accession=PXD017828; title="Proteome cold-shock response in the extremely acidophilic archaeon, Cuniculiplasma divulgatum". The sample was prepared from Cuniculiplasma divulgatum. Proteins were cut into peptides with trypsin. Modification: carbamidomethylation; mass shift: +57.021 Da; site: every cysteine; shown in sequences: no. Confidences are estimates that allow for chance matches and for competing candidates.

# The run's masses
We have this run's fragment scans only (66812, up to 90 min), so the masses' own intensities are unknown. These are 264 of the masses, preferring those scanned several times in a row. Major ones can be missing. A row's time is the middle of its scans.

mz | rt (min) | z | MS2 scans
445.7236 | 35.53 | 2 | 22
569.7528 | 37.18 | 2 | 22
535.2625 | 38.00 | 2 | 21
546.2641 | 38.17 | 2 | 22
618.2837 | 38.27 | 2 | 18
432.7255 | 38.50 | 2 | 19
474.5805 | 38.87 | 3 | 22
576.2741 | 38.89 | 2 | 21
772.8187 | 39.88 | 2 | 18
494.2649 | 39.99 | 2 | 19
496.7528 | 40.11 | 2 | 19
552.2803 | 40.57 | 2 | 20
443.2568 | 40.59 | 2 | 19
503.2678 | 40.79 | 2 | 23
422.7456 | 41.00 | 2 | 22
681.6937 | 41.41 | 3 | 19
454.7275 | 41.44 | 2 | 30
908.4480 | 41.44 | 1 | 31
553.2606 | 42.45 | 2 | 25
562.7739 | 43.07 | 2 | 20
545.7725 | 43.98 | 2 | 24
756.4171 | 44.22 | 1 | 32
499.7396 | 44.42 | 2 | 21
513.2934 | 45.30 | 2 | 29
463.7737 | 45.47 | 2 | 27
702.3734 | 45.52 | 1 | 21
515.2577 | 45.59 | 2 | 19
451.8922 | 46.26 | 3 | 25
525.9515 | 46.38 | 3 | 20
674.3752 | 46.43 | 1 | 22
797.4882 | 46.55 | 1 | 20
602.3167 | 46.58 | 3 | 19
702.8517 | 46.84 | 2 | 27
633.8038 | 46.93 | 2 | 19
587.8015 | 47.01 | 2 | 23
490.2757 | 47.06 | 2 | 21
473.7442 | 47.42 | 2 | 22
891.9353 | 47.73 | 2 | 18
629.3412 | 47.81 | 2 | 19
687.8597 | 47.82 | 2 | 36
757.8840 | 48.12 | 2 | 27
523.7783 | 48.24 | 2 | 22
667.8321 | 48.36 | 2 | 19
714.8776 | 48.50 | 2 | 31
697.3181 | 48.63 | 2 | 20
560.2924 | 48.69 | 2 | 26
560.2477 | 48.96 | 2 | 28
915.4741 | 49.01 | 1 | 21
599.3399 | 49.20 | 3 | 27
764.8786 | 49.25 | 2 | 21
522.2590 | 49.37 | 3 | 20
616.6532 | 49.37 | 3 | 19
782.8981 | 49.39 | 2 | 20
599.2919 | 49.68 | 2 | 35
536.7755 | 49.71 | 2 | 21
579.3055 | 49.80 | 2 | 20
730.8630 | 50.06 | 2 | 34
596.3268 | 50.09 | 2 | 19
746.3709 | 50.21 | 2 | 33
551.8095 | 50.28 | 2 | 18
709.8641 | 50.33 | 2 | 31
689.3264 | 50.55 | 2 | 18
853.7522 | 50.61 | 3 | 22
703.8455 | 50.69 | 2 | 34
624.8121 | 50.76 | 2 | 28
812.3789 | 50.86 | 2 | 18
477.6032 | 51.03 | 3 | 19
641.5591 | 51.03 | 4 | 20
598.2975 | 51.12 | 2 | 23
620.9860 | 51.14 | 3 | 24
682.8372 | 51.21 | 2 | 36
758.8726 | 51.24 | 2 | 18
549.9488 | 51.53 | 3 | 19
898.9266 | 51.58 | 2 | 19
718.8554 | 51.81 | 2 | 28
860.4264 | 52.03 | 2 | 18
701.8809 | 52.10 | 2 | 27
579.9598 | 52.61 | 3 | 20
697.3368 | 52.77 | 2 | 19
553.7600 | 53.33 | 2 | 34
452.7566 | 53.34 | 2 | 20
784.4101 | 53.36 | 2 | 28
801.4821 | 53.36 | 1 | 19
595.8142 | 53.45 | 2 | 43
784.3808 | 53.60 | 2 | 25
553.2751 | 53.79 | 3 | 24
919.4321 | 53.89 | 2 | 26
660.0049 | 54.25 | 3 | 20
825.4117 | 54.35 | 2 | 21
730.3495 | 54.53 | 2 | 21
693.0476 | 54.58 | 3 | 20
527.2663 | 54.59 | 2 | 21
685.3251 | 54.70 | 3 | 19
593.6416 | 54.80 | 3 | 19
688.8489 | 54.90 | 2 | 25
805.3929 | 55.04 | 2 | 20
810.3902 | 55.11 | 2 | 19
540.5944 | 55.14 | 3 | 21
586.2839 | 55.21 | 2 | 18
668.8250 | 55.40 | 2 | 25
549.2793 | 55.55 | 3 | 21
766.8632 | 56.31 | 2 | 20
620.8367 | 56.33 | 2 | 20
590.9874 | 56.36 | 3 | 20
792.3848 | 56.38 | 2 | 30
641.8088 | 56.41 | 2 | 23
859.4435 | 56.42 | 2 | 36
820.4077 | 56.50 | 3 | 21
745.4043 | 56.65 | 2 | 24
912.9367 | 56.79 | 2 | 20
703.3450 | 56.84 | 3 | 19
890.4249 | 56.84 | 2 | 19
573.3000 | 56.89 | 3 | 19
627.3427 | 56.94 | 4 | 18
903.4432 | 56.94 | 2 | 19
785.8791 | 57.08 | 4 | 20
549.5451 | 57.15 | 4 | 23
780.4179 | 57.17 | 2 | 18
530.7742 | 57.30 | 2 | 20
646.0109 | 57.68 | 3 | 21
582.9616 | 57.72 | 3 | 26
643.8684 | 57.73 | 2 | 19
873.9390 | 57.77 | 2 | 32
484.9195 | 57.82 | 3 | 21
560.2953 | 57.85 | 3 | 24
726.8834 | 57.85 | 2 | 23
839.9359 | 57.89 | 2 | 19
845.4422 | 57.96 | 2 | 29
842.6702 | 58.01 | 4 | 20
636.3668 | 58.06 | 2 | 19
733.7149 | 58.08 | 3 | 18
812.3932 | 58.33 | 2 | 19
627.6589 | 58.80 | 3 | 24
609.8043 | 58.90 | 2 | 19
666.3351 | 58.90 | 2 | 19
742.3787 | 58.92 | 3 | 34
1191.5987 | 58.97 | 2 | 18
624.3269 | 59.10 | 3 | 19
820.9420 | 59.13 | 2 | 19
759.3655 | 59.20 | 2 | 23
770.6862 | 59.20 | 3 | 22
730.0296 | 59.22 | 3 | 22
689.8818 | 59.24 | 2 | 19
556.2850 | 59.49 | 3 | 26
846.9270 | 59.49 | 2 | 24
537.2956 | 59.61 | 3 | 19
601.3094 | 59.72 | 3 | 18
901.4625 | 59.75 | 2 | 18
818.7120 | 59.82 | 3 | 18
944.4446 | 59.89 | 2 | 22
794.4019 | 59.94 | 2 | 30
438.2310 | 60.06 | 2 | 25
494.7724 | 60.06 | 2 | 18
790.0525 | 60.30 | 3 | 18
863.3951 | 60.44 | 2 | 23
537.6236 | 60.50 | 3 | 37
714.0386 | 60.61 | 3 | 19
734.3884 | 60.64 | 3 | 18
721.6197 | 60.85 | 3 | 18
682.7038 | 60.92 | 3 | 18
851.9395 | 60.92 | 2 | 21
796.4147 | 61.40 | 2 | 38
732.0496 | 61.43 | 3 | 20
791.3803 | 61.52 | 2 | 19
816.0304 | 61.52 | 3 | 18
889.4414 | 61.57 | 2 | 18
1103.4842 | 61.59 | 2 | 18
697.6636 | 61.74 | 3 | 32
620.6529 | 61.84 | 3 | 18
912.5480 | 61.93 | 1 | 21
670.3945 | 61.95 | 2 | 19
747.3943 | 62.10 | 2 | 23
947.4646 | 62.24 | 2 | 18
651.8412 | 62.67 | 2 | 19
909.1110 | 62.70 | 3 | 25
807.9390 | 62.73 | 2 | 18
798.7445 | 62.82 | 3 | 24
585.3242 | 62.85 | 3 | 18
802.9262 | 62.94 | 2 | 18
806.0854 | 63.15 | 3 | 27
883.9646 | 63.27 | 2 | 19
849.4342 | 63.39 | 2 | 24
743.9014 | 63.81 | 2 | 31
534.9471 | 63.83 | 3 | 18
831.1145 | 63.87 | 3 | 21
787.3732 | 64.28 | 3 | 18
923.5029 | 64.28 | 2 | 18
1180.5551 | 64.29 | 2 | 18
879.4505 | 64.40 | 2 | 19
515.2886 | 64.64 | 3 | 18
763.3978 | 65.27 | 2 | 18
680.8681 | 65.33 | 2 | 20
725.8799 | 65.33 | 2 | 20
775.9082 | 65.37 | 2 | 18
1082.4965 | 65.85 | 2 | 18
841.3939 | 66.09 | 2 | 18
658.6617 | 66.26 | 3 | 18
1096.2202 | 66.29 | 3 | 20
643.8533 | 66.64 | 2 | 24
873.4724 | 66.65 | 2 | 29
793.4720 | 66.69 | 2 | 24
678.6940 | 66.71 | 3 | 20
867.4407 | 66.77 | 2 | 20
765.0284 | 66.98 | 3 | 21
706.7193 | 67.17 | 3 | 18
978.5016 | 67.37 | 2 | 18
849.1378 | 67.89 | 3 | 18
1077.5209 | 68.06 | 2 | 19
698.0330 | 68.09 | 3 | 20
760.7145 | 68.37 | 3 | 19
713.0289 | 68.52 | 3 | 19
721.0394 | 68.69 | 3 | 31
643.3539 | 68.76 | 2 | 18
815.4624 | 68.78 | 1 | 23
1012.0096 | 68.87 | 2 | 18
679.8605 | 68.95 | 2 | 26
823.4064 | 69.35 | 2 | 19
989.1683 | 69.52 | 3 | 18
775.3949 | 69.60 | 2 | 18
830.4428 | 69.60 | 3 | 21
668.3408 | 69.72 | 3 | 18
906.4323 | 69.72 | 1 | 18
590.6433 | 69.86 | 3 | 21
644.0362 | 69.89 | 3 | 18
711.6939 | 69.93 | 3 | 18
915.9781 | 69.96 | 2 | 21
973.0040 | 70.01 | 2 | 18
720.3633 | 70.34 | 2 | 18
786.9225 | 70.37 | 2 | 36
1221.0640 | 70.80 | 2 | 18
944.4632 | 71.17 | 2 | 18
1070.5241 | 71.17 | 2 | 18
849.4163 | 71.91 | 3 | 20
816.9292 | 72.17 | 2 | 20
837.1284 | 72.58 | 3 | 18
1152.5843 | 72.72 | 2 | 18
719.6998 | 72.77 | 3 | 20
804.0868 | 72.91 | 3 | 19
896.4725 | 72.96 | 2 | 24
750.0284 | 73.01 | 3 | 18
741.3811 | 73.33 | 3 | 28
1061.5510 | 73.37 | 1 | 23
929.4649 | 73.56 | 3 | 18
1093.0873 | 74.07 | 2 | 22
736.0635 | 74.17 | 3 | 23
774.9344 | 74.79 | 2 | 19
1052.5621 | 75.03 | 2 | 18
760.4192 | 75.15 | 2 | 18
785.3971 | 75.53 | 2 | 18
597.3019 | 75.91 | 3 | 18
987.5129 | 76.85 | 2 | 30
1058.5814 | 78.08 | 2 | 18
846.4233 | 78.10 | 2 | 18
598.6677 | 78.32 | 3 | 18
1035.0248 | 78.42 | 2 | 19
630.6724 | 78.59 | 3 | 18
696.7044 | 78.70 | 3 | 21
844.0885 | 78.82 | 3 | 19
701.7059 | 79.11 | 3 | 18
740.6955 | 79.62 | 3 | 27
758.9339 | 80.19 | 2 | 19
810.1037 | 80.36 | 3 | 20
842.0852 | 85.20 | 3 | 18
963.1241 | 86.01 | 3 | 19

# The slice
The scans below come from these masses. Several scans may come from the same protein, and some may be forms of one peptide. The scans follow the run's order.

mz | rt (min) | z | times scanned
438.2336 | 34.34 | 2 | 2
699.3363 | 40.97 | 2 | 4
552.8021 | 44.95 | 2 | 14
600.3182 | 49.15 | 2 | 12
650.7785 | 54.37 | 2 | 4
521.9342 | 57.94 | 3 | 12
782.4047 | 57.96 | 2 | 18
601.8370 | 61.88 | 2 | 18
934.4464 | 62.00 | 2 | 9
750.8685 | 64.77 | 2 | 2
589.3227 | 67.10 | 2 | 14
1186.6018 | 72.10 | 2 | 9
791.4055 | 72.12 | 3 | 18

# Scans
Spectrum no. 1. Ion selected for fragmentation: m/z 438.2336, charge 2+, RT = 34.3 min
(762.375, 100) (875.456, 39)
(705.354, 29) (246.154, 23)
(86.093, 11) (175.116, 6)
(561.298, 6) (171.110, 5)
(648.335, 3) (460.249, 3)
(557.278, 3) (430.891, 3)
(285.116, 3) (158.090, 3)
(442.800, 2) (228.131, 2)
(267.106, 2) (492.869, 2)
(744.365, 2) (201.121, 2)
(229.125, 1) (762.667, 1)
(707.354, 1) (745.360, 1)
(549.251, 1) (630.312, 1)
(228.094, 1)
First choice: IGGSTVDAR [very high, 99%]
Identified fragments: {"158.090": "y1-NH3", "171.110": "b2", "175.116": "y1", "201.121": "int TV", "228.131": "b3", "229.125": "y2-NH3", "246.154": "y2", "460.249": "y4", "561.298": "y5", "630.312": "b7", "648.335": "y6", "705.354": "y7", "744.365": "y8-H2O", "745.360": "y8-NH3", "762.375": "y8", "875.456": "precursor"}

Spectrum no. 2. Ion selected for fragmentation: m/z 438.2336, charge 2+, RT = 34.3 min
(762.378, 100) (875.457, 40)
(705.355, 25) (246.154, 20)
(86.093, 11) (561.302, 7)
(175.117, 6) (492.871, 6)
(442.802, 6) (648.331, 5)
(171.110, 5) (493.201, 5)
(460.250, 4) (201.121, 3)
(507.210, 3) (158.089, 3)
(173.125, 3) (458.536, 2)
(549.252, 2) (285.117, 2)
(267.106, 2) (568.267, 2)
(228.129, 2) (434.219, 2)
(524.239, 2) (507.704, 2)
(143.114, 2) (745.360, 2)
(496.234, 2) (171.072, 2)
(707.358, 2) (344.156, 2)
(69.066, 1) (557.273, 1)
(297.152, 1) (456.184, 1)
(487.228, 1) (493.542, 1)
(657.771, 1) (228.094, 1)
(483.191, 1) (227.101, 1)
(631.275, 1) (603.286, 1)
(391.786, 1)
The same precursor as scan 1 and at about the same time. The peaks in common include that scan's b2, y1, y2, y4, y5, y6, y7 and y8.
First choice: IGGSTVDAR [very high, 99%]
Identified fragments: {"158.089": "y1-NH3", "171.110": "b2", "175.117": "y1", "201.121": "int TV", "246.154": "y2", "297.152": "b4-H2O", "344.156": "y3-NH3", "460.250": "y4", "561.302": "y5", "648.331": "y6", "705.355": "y7", "745.360": "y8-NH3", "762.378": "y8", "875.457": "precursor"}

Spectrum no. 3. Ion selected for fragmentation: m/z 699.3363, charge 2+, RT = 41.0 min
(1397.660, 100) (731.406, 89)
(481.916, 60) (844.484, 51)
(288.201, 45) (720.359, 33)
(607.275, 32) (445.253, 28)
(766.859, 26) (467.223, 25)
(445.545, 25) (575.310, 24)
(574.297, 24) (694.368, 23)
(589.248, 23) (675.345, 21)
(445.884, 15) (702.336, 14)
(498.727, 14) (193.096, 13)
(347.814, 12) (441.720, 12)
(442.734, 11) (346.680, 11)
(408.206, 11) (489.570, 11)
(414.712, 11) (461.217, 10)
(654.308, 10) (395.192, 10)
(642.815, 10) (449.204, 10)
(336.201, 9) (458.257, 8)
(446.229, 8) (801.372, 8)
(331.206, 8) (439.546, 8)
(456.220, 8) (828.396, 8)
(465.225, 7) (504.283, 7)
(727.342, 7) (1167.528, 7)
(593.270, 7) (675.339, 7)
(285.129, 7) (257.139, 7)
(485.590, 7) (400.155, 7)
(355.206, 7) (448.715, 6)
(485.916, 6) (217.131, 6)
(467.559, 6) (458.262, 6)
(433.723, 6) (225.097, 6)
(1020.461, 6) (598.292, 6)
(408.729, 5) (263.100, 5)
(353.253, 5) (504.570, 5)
First choice: unassigned

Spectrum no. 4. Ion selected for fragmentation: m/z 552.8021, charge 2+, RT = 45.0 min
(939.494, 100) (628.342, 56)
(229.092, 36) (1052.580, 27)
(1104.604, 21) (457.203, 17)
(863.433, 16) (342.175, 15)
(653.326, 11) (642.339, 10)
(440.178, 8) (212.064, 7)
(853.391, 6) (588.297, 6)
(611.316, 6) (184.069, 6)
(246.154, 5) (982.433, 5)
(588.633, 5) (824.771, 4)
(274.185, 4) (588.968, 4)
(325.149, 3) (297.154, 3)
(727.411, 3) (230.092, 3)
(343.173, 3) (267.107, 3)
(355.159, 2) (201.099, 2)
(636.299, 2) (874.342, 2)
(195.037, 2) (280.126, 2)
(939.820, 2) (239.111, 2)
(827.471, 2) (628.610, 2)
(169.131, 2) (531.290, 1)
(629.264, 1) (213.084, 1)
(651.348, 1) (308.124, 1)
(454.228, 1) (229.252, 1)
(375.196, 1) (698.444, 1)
First choice: KIPDIYEAR [high, 90%]
Identified fragments: {"246.154": "y2", "375.196": "y3", "651.348": "y5", "863.433": "y7", "1104.604": "precursor"}

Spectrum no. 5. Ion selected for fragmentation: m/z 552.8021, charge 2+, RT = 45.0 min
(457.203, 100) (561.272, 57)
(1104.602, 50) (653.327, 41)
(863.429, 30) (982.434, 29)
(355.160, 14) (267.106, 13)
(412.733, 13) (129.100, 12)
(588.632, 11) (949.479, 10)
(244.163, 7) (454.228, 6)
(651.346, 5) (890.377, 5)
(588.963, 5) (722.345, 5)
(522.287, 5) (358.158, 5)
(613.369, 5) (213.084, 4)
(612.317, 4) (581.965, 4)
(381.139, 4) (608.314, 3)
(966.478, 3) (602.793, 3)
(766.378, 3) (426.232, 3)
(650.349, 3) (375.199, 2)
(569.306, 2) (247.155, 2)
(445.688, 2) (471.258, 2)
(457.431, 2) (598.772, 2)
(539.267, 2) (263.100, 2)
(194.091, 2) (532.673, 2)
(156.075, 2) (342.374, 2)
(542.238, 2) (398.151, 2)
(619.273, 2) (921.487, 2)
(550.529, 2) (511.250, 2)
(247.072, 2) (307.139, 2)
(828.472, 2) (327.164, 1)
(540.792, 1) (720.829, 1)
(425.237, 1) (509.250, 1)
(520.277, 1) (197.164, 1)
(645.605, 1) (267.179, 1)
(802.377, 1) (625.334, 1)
Same precursor as scan 4 and at about the same time. Recurring here: scan 4's y3, y5 and y7.
First choice: KIPDIYEAR [high, 90%]
Identified fragments: {"375.199": "y3", "651.346": "y5", "766.378": "y6", "863.429": "y7", "1104.602": "precursor"}

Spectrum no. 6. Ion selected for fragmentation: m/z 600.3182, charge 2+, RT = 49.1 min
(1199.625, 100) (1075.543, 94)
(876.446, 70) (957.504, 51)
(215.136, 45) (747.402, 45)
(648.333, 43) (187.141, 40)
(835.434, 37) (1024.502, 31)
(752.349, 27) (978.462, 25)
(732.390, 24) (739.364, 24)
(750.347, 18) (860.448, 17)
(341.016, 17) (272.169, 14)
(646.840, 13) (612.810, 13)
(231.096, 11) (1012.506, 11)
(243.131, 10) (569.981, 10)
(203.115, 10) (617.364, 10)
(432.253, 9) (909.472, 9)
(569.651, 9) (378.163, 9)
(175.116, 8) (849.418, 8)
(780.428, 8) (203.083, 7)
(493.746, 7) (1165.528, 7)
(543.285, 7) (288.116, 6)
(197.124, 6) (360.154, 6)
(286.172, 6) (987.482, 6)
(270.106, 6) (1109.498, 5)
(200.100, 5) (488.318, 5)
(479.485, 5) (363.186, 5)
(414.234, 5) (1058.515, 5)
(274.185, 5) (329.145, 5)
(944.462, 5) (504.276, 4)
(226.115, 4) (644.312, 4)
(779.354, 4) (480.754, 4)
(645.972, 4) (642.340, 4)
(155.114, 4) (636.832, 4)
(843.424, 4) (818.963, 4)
First choice: EIPQDLTEVR [very high, 99%]
Identified fragments: {"175.116": "y1", "215.136": "a2", "243.131": "b2", "274.185": "y2", "504.276": "y4", "617.364": "y5", "732.390": "y6", "843.424": "y7-NH3", "860.448": "y7", "957.504": "y8", "1199.625": "precursor"}

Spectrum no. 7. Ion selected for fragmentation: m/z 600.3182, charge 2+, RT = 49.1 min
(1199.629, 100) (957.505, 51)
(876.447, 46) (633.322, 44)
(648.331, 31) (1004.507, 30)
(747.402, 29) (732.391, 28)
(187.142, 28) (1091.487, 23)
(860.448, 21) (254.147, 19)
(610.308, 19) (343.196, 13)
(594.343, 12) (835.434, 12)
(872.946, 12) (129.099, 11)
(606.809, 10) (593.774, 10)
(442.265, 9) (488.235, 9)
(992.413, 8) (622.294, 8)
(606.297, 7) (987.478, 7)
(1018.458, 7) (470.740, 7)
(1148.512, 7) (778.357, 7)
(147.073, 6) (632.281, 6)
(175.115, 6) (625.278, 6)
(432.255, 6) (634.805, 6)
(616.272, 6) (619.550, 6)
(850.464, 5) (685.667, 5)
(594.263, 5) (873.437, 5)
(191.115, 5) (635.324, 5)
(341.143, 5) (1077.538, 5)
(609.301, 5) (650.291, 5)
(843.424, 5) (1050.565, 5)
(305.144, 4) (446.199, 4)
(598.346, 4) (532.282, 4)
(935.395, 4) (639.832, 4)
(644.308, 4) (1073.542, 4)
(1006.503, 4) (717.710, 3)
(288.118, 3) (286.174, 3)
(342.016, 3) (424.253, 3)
Same precursor as scan 6 and at about the same time. Recurring here: scan 6's y6, y7 and y8.
First choice: EIPQDLTEVR [high, 90%]
Identified fragments: {"470.740": "y8-NH3^2", "732.391": "y6", "843.424": "y7-NH3", "860.448": "y7", "957.505": "y8", "1199.629": "precursor"}

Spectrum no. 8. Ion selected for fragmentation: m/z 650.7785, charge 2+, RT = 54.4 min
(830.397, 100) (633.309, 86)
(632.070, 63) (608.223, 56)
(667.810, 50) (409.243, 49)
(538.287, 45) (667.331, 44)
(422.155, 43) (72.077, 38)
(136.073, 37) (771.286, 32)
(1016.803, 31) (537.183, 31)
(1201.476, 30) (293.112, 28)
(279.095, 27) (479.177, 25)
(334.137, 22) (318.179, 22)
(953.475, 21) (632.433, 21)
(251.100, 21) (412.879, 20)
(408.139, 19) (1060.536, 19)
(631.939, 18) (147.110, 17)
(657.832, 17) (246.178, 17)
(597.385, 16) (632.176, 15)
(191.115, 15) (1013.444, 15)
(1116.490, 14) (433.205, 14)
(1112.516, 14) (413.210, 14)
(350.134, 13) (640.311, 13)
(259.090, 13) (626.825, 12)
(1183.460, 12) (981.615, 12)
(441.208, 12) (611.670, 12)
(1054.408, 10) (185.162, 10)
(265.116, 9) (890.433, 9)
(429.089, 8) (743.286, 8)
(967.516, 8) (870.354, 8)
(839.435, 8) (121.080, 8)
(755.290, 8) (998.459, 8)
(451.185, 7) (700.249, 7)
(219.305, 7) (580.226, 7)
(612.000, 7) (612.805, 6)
First choice: unidentified

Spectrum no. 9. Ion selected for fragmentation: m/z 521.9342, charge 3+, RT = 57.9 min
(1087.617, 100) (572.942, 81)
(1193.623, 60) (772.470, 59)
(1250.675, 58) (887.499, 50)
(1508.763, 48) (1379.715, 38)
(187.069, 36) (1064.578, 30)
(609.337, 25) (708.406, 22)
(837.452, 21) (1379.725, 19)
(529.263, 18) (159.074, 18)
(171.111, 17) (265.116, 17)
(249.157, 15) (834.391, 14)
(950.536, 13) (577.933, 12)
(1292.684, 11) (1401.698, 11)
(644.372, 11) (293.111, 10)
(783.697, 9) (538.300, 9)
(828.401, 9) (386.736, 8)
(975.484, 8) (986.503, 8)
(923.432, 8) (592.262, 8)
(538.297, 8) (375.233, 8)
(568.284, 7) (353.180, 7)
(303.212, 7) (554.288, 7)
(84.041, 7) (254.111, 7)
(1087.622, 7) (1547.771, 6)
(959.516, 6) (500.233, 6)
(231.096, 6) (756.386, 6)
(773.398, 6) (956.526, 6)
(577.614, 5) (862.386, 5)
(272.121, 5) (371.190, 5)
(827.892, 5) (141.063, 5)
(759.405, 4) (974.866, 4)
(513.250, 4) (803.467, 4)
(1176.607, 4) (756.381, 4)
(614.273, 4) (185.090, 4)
First choice: SPSVENLEVAYISR [high, 90%]
Identified fragments: {"185.090": "b2", "254.111": "b3-H2O", "272.121": "b3", "353.180": "b4-H2O", "371.190": "b4", "375.233": "y3", "500.233": "b5", "538.300": "y4", "609.337": "y5", "614.273": "b6", "708.406": "y6", "837.452": "y7", "950.536": "y8", "1064.578": "y9", "1176.607": "y10-NH3", "1193.623": "y10", "1292.684": "y11", "1379.715": "y12"}

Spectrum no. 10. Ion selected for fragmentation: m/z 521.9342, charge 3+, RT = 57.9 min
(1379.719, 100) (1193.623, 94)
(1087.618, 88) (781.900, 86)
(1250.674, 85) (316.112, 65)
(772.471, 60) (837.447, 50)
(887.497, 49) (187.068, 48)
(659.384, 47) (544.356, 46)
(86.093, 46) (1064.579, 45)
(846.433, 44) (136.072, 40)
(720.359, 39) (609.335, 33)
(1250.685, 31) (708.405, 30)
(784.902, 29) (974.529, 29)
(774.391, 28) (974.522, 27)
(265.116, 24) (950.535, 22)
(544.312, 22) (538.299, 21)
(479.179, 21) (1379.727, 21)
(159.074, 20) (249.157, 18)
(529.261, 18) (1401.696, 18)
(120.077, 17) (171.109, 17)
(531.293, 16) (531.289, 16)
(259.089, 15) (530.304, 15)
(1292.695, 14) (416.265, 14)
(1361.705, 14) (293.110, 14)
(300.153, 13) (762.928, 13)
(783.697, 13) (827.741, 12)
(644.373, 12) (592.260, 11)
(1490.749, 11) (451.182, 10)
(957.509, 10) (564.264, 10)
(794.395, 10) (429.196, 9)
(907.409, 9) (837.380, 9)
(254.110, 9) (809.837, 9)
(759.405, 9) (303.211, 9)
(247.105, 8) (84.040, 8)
Same precursor as scan 9 and at about the same time. Shared peaks include that scan's y5, y6, y7, y8, y9, y10, y11 and y12.
First choice: SPSVENLEVAYISR [high, 90%]
Identified fragments: {"254.110": "b3-H2O", "538.299": "y4", "609.335": "y5", "708.405": "y6", "837.447": "y7", "950.535": "y8", "1064.579": "y9", "1193.623": "y10", "1292.695": "y11", "1361.705": "y12-H2O", "1379.719": "y12"}

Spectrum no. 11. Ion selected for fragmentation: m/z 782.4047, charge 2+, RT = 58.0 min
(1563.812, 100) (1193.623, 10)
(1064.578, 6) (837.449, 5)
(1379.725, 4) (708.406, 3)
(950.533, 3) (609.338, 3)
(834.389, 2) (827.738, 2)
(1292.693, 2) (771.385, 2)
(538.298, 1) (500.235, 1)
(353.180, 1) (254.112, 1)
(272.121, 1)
Same neutral mass as scan 9, at another charge and at about the same time. Recurring here: that scan's y5, y6, y7, y8, y9, y10, y11 and y12.
First choice: SPSVENLEVAYISR [very high, 99%]
Identified fragments: {"254.112": "b3-H2O", "272.121": "b3", "353.180": "b4-H2O", "500.235": "b5", "538.298": "y4", "609.338": "y5", "708.406": "y6", "837.449": "y7", "950.533": "y8", "1064.578": "y9", "1193.623": "y10", "1292.693": "y11", "1379.725": "y12", "1563.812": "precursor"}

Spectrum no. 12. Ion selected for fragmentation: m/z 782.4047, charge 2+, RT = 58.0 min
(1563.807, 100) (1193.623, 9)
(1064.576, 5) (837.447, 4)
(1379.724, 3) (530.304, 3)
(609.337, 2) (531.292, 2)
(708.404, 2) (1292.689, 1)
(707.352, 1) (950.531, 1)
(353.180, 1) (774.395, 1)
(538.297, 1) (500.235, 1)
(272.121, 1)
The same precursor as scan 11 and at about the same time. The peaks in common include scan 11's y5, y6, y7, y8, y9, y10, y11 and y12.
First choice: SPSVENLEVAYISR [very high, 99%]
Identified fragments: {"272.121": "b3", "353.180": "b4-H2O", "500.235": "b5", "538.297": "y4", "609.337": "y5", "708.404": "y6", "837.447": "y7", "950.531": "y8", "1064.576": "y9", "1193.623": "y10", "1292.689": "y11", "1379.724": "y12", "1563.807": "precursor"}

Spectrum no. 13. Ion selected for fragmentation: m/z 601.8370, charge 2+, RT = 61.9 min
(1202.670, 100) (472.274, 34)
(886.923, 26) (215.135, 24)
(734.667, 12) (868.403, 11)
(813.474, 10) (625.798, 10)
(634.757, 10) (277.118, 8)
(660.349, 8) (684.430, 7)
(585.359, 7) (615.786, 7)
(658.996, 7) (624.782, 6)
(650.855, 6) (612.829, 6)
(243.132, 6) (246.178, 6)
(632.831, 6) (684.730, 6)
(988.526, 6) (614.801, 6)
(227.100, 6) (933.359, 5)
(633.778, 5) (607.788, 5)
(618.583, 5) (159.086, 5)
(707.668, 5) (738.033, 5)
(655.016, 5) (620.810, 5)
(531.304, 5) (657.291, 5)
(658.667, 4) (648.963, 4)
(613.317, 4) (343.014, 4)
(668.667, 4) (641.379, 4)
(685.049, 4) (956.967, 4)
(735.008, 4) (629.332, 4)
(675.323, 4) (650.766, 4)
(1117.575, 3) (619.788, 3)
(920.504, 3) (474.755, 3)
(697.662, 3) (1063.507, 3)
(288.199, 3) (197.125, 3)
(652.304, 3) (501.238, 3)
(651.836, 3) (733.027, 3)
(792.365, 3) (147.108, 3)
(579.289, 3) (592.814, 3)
First choice: EIFEVIPEVK [very high, 99%]
Identified fragments: {"215.135": "a2", "243.132": "b2", "246.178": "y2", "472.274": "y4", "501.238": "b4-H2O", "585.359": "y5", "684.430": "y6", "813.474": "y7", "1202.670": "precursor"}

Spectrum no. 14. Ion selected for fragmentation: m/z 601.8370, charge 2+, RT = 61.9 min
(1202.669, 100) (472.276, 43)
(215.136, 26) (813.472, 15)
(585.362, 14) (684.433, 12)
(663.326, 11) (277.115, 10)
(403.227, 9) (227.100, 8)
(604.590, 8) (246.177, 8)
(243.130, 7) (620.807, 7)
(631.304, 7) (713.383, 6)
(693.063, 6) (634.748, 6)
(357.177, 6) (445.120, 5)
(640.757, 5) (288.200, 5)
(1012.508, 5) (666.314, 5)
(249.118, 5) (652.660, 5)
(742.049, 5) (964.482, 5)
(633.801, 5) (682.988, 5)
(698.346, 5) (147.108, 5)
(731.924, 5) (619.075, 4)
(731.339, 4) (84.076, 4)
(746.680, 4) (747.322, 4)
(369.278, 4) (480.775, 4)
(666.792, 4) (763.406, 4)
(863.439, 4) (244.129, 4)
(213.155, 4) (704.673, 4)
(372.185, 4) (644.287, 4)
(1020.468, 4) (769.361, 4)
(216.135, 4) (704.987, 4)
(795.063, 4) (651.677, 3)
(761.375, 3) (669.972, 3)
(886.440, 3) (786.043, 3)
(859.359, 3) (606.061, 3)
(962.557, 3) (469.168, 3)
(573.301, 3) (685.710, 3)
The same precursor as scan 13 and at about the same time. The peaks in common include scan 13's b2, y2, y4, y5, y6 and y7.
First choice: EIFEVIPEVK [very high, 99%]
Identified fragments: {"215.136": "a2", "243.130": "b2", "246.177": "y2", "372.185": "b3-H2O", "472.276": "y4", "480.775": "y8^2", "585.362": "y5", "684.433": "y6", "713.383": "b6-H2O", "813.472": "y7", "1202.669": "precursor"}

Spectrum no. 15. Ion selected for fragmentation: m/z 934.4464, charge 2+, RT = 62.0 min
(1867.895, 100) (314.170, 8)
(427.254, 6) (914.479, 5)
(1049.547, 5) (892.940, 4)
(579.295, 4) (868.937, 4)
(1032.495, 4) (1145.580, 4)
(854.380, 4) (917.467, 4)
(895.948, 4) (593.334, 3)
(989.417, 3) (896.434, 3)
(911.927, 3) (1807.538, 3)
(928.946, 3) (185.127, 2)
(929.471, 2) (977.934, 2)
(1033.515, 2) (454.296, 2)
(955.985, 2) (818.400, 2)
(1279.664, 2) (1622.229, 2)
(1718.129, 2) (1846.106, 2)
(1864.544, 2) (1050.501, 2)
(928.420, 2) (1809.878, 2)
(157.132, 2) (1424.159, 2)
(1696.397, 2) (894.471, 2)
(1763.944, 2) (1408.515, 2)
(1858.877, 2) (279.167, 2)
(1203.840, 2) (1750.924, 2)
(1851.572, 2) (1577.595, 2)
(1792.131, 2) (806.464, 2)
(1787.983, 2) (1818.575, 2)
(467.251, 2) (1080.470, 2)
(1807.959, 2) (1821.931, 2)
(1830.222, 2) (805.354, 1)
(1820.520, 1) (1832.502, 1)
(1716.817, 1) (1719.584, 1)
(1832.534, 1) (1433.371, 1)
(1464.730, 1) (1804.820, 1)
First choice: ETSEYILDVAEENSIR [high, 90%]
Identified fragments: {"818.400": "y7", "917.467": "y8", "1032.495": "y9", "1050.501": "b9", "1145.580": "y10", "1867.895": "precursor"}

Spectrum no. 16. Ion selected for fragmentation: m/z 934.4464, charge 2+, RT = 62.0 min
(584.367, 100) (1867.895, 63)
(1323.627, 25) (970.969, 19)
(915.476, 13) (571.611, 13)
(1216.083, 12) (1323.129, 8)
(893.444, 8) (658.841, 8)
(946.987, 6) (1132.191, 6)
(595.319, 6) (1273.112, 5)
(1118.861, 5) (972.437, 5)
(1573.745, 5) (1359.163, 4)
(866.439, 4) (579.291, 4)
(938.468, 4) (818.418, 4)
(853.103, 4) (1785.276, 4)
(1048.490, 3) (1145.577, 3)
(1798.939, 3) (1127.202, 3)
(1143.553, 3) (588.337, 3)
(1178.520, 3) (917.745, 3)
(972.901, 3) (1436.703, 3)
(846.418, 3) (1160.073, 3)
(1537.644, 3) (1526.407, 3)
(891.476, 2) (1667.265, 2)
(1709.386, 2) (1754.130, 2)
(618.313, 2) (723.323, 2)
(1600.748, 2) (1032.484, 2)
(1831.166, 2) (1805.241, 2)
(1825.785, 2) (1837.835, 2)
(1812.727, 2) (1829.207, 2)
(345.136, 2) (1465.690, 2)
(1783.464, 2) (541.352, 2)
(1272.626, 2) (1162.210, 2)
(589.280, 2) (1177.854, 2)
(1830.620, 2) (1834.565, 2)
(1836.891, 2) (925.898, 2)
First choice: ETSEYILDVAEENSIR [low, 60%]
Identified fragments: {"618.313": "y5", "723.323": "b6", "1032.484": "y9", "1145.577": "y10", "1867.895": "precursor"}

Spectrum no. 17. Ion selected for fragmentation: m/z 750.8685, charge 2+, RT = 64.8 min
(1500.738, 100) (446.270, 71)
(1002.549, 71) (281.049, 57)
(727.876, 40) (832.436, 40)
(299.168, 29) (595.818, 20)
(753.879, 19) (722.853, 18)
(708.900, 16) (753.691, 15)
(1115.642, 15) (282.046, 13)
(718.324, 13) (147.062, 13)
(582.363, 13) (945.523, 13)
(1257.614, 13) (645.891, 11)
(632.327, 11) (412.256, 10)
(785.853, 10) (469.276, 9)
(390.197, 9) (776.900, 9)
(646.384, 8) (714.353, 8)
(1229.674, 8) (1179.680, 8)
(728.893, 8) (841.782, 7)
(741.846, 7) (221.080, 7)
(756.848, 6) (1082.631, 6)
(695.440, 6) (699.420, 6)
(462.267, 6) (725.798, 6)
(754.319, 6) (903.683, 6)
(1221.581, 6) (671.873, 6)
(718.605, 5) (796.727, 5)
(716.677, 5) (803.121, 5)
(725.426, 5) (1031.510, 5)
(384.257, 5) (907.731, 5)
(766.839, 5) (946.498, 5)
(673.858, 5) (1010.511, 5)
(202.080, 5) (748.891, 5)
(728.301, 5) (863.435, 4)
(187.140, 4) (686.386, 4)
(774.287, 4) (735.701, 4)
First choice: SGVPEELEWLGER [low, 60%]
Identified fragments: {"1031.510": "y8", "1257.614": "y10", "1500.738": "precursor"}

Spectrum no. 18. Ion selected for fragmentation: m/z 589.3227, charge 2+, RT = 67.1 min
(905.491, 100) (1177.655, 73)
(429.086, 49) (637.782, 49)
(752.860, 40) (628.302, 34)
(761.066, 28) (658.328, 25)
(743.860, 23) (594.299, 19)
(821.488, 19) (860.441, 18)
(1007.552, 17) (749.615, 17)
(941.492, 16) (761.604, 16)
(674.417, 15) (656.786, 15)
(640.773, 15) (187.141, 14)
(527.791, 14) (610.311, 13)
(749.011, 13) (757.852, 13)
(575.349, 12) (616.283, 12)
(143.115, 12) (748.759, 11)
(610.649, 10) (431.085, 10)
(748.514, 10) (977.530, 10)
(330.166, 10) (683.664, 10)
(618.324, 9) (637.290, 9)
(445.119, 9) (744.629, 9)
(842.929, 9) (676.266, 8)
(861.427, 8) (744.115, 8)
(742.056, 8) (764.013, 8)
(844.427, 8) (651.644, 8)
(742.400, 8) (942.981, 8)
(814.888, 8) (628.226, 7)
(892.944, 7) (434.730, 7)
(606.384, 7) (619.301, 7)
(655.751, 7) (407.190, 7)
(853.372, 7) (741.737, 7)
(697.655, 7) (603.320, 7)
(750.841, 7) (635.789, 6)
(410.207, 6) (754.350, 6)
First choice: unidentified

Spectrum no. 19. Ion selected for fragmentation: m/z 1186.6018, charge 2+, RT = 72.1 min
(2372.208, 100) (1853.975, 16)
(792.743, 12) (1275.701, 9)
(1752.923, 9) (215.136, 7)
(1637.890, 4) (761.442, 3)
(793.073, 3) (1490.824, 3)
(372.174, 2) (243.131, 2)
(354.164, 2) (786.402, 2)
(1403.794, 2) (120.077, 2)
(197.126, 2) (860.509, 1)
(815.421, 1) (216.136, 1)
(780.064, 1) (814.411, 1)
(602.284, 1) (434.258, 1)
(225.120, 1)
First choice: EIEFTDFSKPGNFVDVISVTK [very high, 99%]
Identified fragments: {"215.136": "a2", "225.120": "b2-H2O", "243.131": "b2", "354.164": "b3-H2O", "372.174": "b3", "434.258": "y4", "602.284": "b5-H2O", "761.442": "y7", "860.509": "y8", "1275.701": "y12", "1403.794": "y13", "1490.824": "y14", "1637.890": "y15", "1752.923": "y16", "1853.975": "y17", "2372.208": "precursor"}

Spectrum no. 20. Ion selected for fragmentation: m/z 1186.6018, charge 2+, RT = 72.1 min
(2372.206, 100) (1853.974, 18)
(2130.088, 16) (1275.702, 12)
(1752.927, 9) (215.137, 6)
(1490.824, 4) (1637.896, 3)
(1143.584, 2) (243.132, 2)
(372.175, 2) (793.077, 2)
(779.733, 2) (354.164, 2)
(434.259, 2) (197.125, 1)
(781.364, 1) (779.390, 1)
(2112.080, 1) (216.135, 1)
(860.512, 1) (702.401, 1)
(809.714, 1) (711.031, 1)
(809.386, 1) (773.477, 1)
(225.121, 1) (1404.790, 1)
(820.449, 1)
The same precursor as scan 19 and at about the same time. The peaks in common include scan 19's b3, y4, y8, y12, y14, y15, y16 and y17.
First choice: EIEFTDFSKPGNFVDVISVTK [very high, 99%]
Identified fragments: {"215.137": "a2", "216.135": "int SK", "225.121": "b2-H2O", "243.132": "b2", "354.164": "b3-H2O", "372.175": "b3", "434.259": "y4", "702.401": "y13^2", "860.512": "y8", "1275.702": "y12", "1490.824": "y14", "1637.896": "y15", "1752.927": "y16", "1853.974": "y17", "2112.080": "y19-H2O", "2130.088": "y19", "2372.206": "precursor"}

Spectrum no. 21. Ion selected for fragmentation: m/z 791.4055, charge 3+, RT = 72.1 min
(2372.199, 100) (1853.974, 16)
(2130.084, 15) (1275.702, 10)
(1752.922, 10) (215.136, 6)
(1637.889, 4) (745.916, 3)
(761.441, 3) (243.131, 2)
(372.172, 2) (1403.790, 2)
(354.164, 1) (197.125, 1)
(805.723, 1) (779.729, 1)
Same neutral mass as scan 19, at another charge and at about the same time. Shared peaks include scan 19's b2, b3, y7, y12, y13, y15, y16 and y17.
First choice: EIEFTDFSKPGNFVDVISVTK [high, 90%]
Identified fragments: {"215.136": "a2", "243.131": "b2", "354.164": "b3-H2O", "372.172": "b3", "745.916": "y14^2", "761.441": "y7", "1275.702": "y12", "1403.790": "y13", "1637.889": "y15", "1752.922": "y16", "1853.974": "y17", "2130.084": "y19", "2372.199": "precursor"}

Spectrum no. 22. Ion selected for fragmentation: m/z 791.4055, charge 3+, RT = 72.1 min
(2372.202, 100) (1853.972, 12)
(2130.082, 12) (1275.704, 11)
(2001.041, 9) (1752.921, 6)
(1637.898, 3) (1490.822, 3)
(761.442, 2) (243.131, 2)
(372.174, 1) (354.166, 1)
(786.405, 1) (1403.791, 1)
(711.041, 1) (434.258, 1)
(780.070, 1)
Same precursor as scan 21 and at about the same time. The peaks in common include that scan's b3, y7, y12, y13, y15, y16, y17 and y19.
First choice: EIEFTDFSKPGNFVDVISVTK [very high, 99%]
Identified fragments: {"243.131": "b2", "354.166": "b3-H2O", "372.174": "b3", "434.258": "y4", "761.442": "y7", "1275.704": "y12", "1403.791": "y13", "1490.822": "y14", "1637.898": "y15", "1752.921": "y16", "1853.972": "y17", "2001.041": "y18", "2130.082": "y19", "2372.202": "precursor"}

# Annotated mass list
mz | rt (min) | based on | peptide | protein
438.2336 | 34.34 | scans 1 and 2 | IGGSTVDAR | 50S ribosomal protein L3 (A0A1N5W1G5)
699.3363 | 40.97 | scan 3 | unlabelled | -
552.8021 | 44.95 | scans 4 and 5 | KIPDIYEAR | 50S ribosomal protein L3 (A0A1N5W1G5)
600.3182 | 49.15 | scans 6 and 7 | EIPQDLTEVR | 50S ribosomal protein L3 (A0A1N5W1G5)
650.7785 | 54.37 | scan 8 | unlabelled | -
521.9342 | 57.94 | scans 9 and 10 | SPSVENLEVAYISR | 50S ribosomal protein L3 (A0A1N5W1G5)
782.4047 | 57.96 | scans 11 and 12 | SPSVENLEVAYISR | 50S ribosomal protein L3 (A0A1N5W1G5)
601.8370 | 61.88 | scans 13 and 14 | EIFEVIPEVK | 50S ribosomal protein L3 (A0A1N5W1G5)
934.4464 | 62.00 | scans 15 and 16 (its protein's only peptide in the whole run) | ETSEYILDVAEENSIR | NAD-dependent aldehyde dehydrogenase (A0A1N5SJF0) (rests on one peptide)
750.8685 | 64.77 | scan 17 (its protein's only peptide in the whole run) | SGVPEELEWLGER (uncertain) | Beta-galactosidase (A0A1R4A8Y1), if the peptide is right (rests on one peptide)
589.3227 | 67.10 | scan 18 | unlabelled | -
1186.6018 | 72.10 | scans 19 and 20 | EIEFTDFSKPGNFVDVISVTK | 50S ribosomal protein L3 (A0A1N5W1G5)
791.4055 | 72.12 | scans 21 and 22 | EIEFTDFSKPGNFVDVISVTK | 50S ribosomal protein L3 (A0A1N5W1G5)

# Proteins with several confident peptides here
- Scans 1, 2, 4, 5, 6, 7, 9, 10, 11, 12, 13, 14, 19, 20, 21 and 22: 6 peptides of 50S ribosomal protein L3 (CPM_1570, A0A1N5W1G5). These scans cover residues 109-118, 124-133, 149-166, 177-197 and 310-323 of its 329 residues.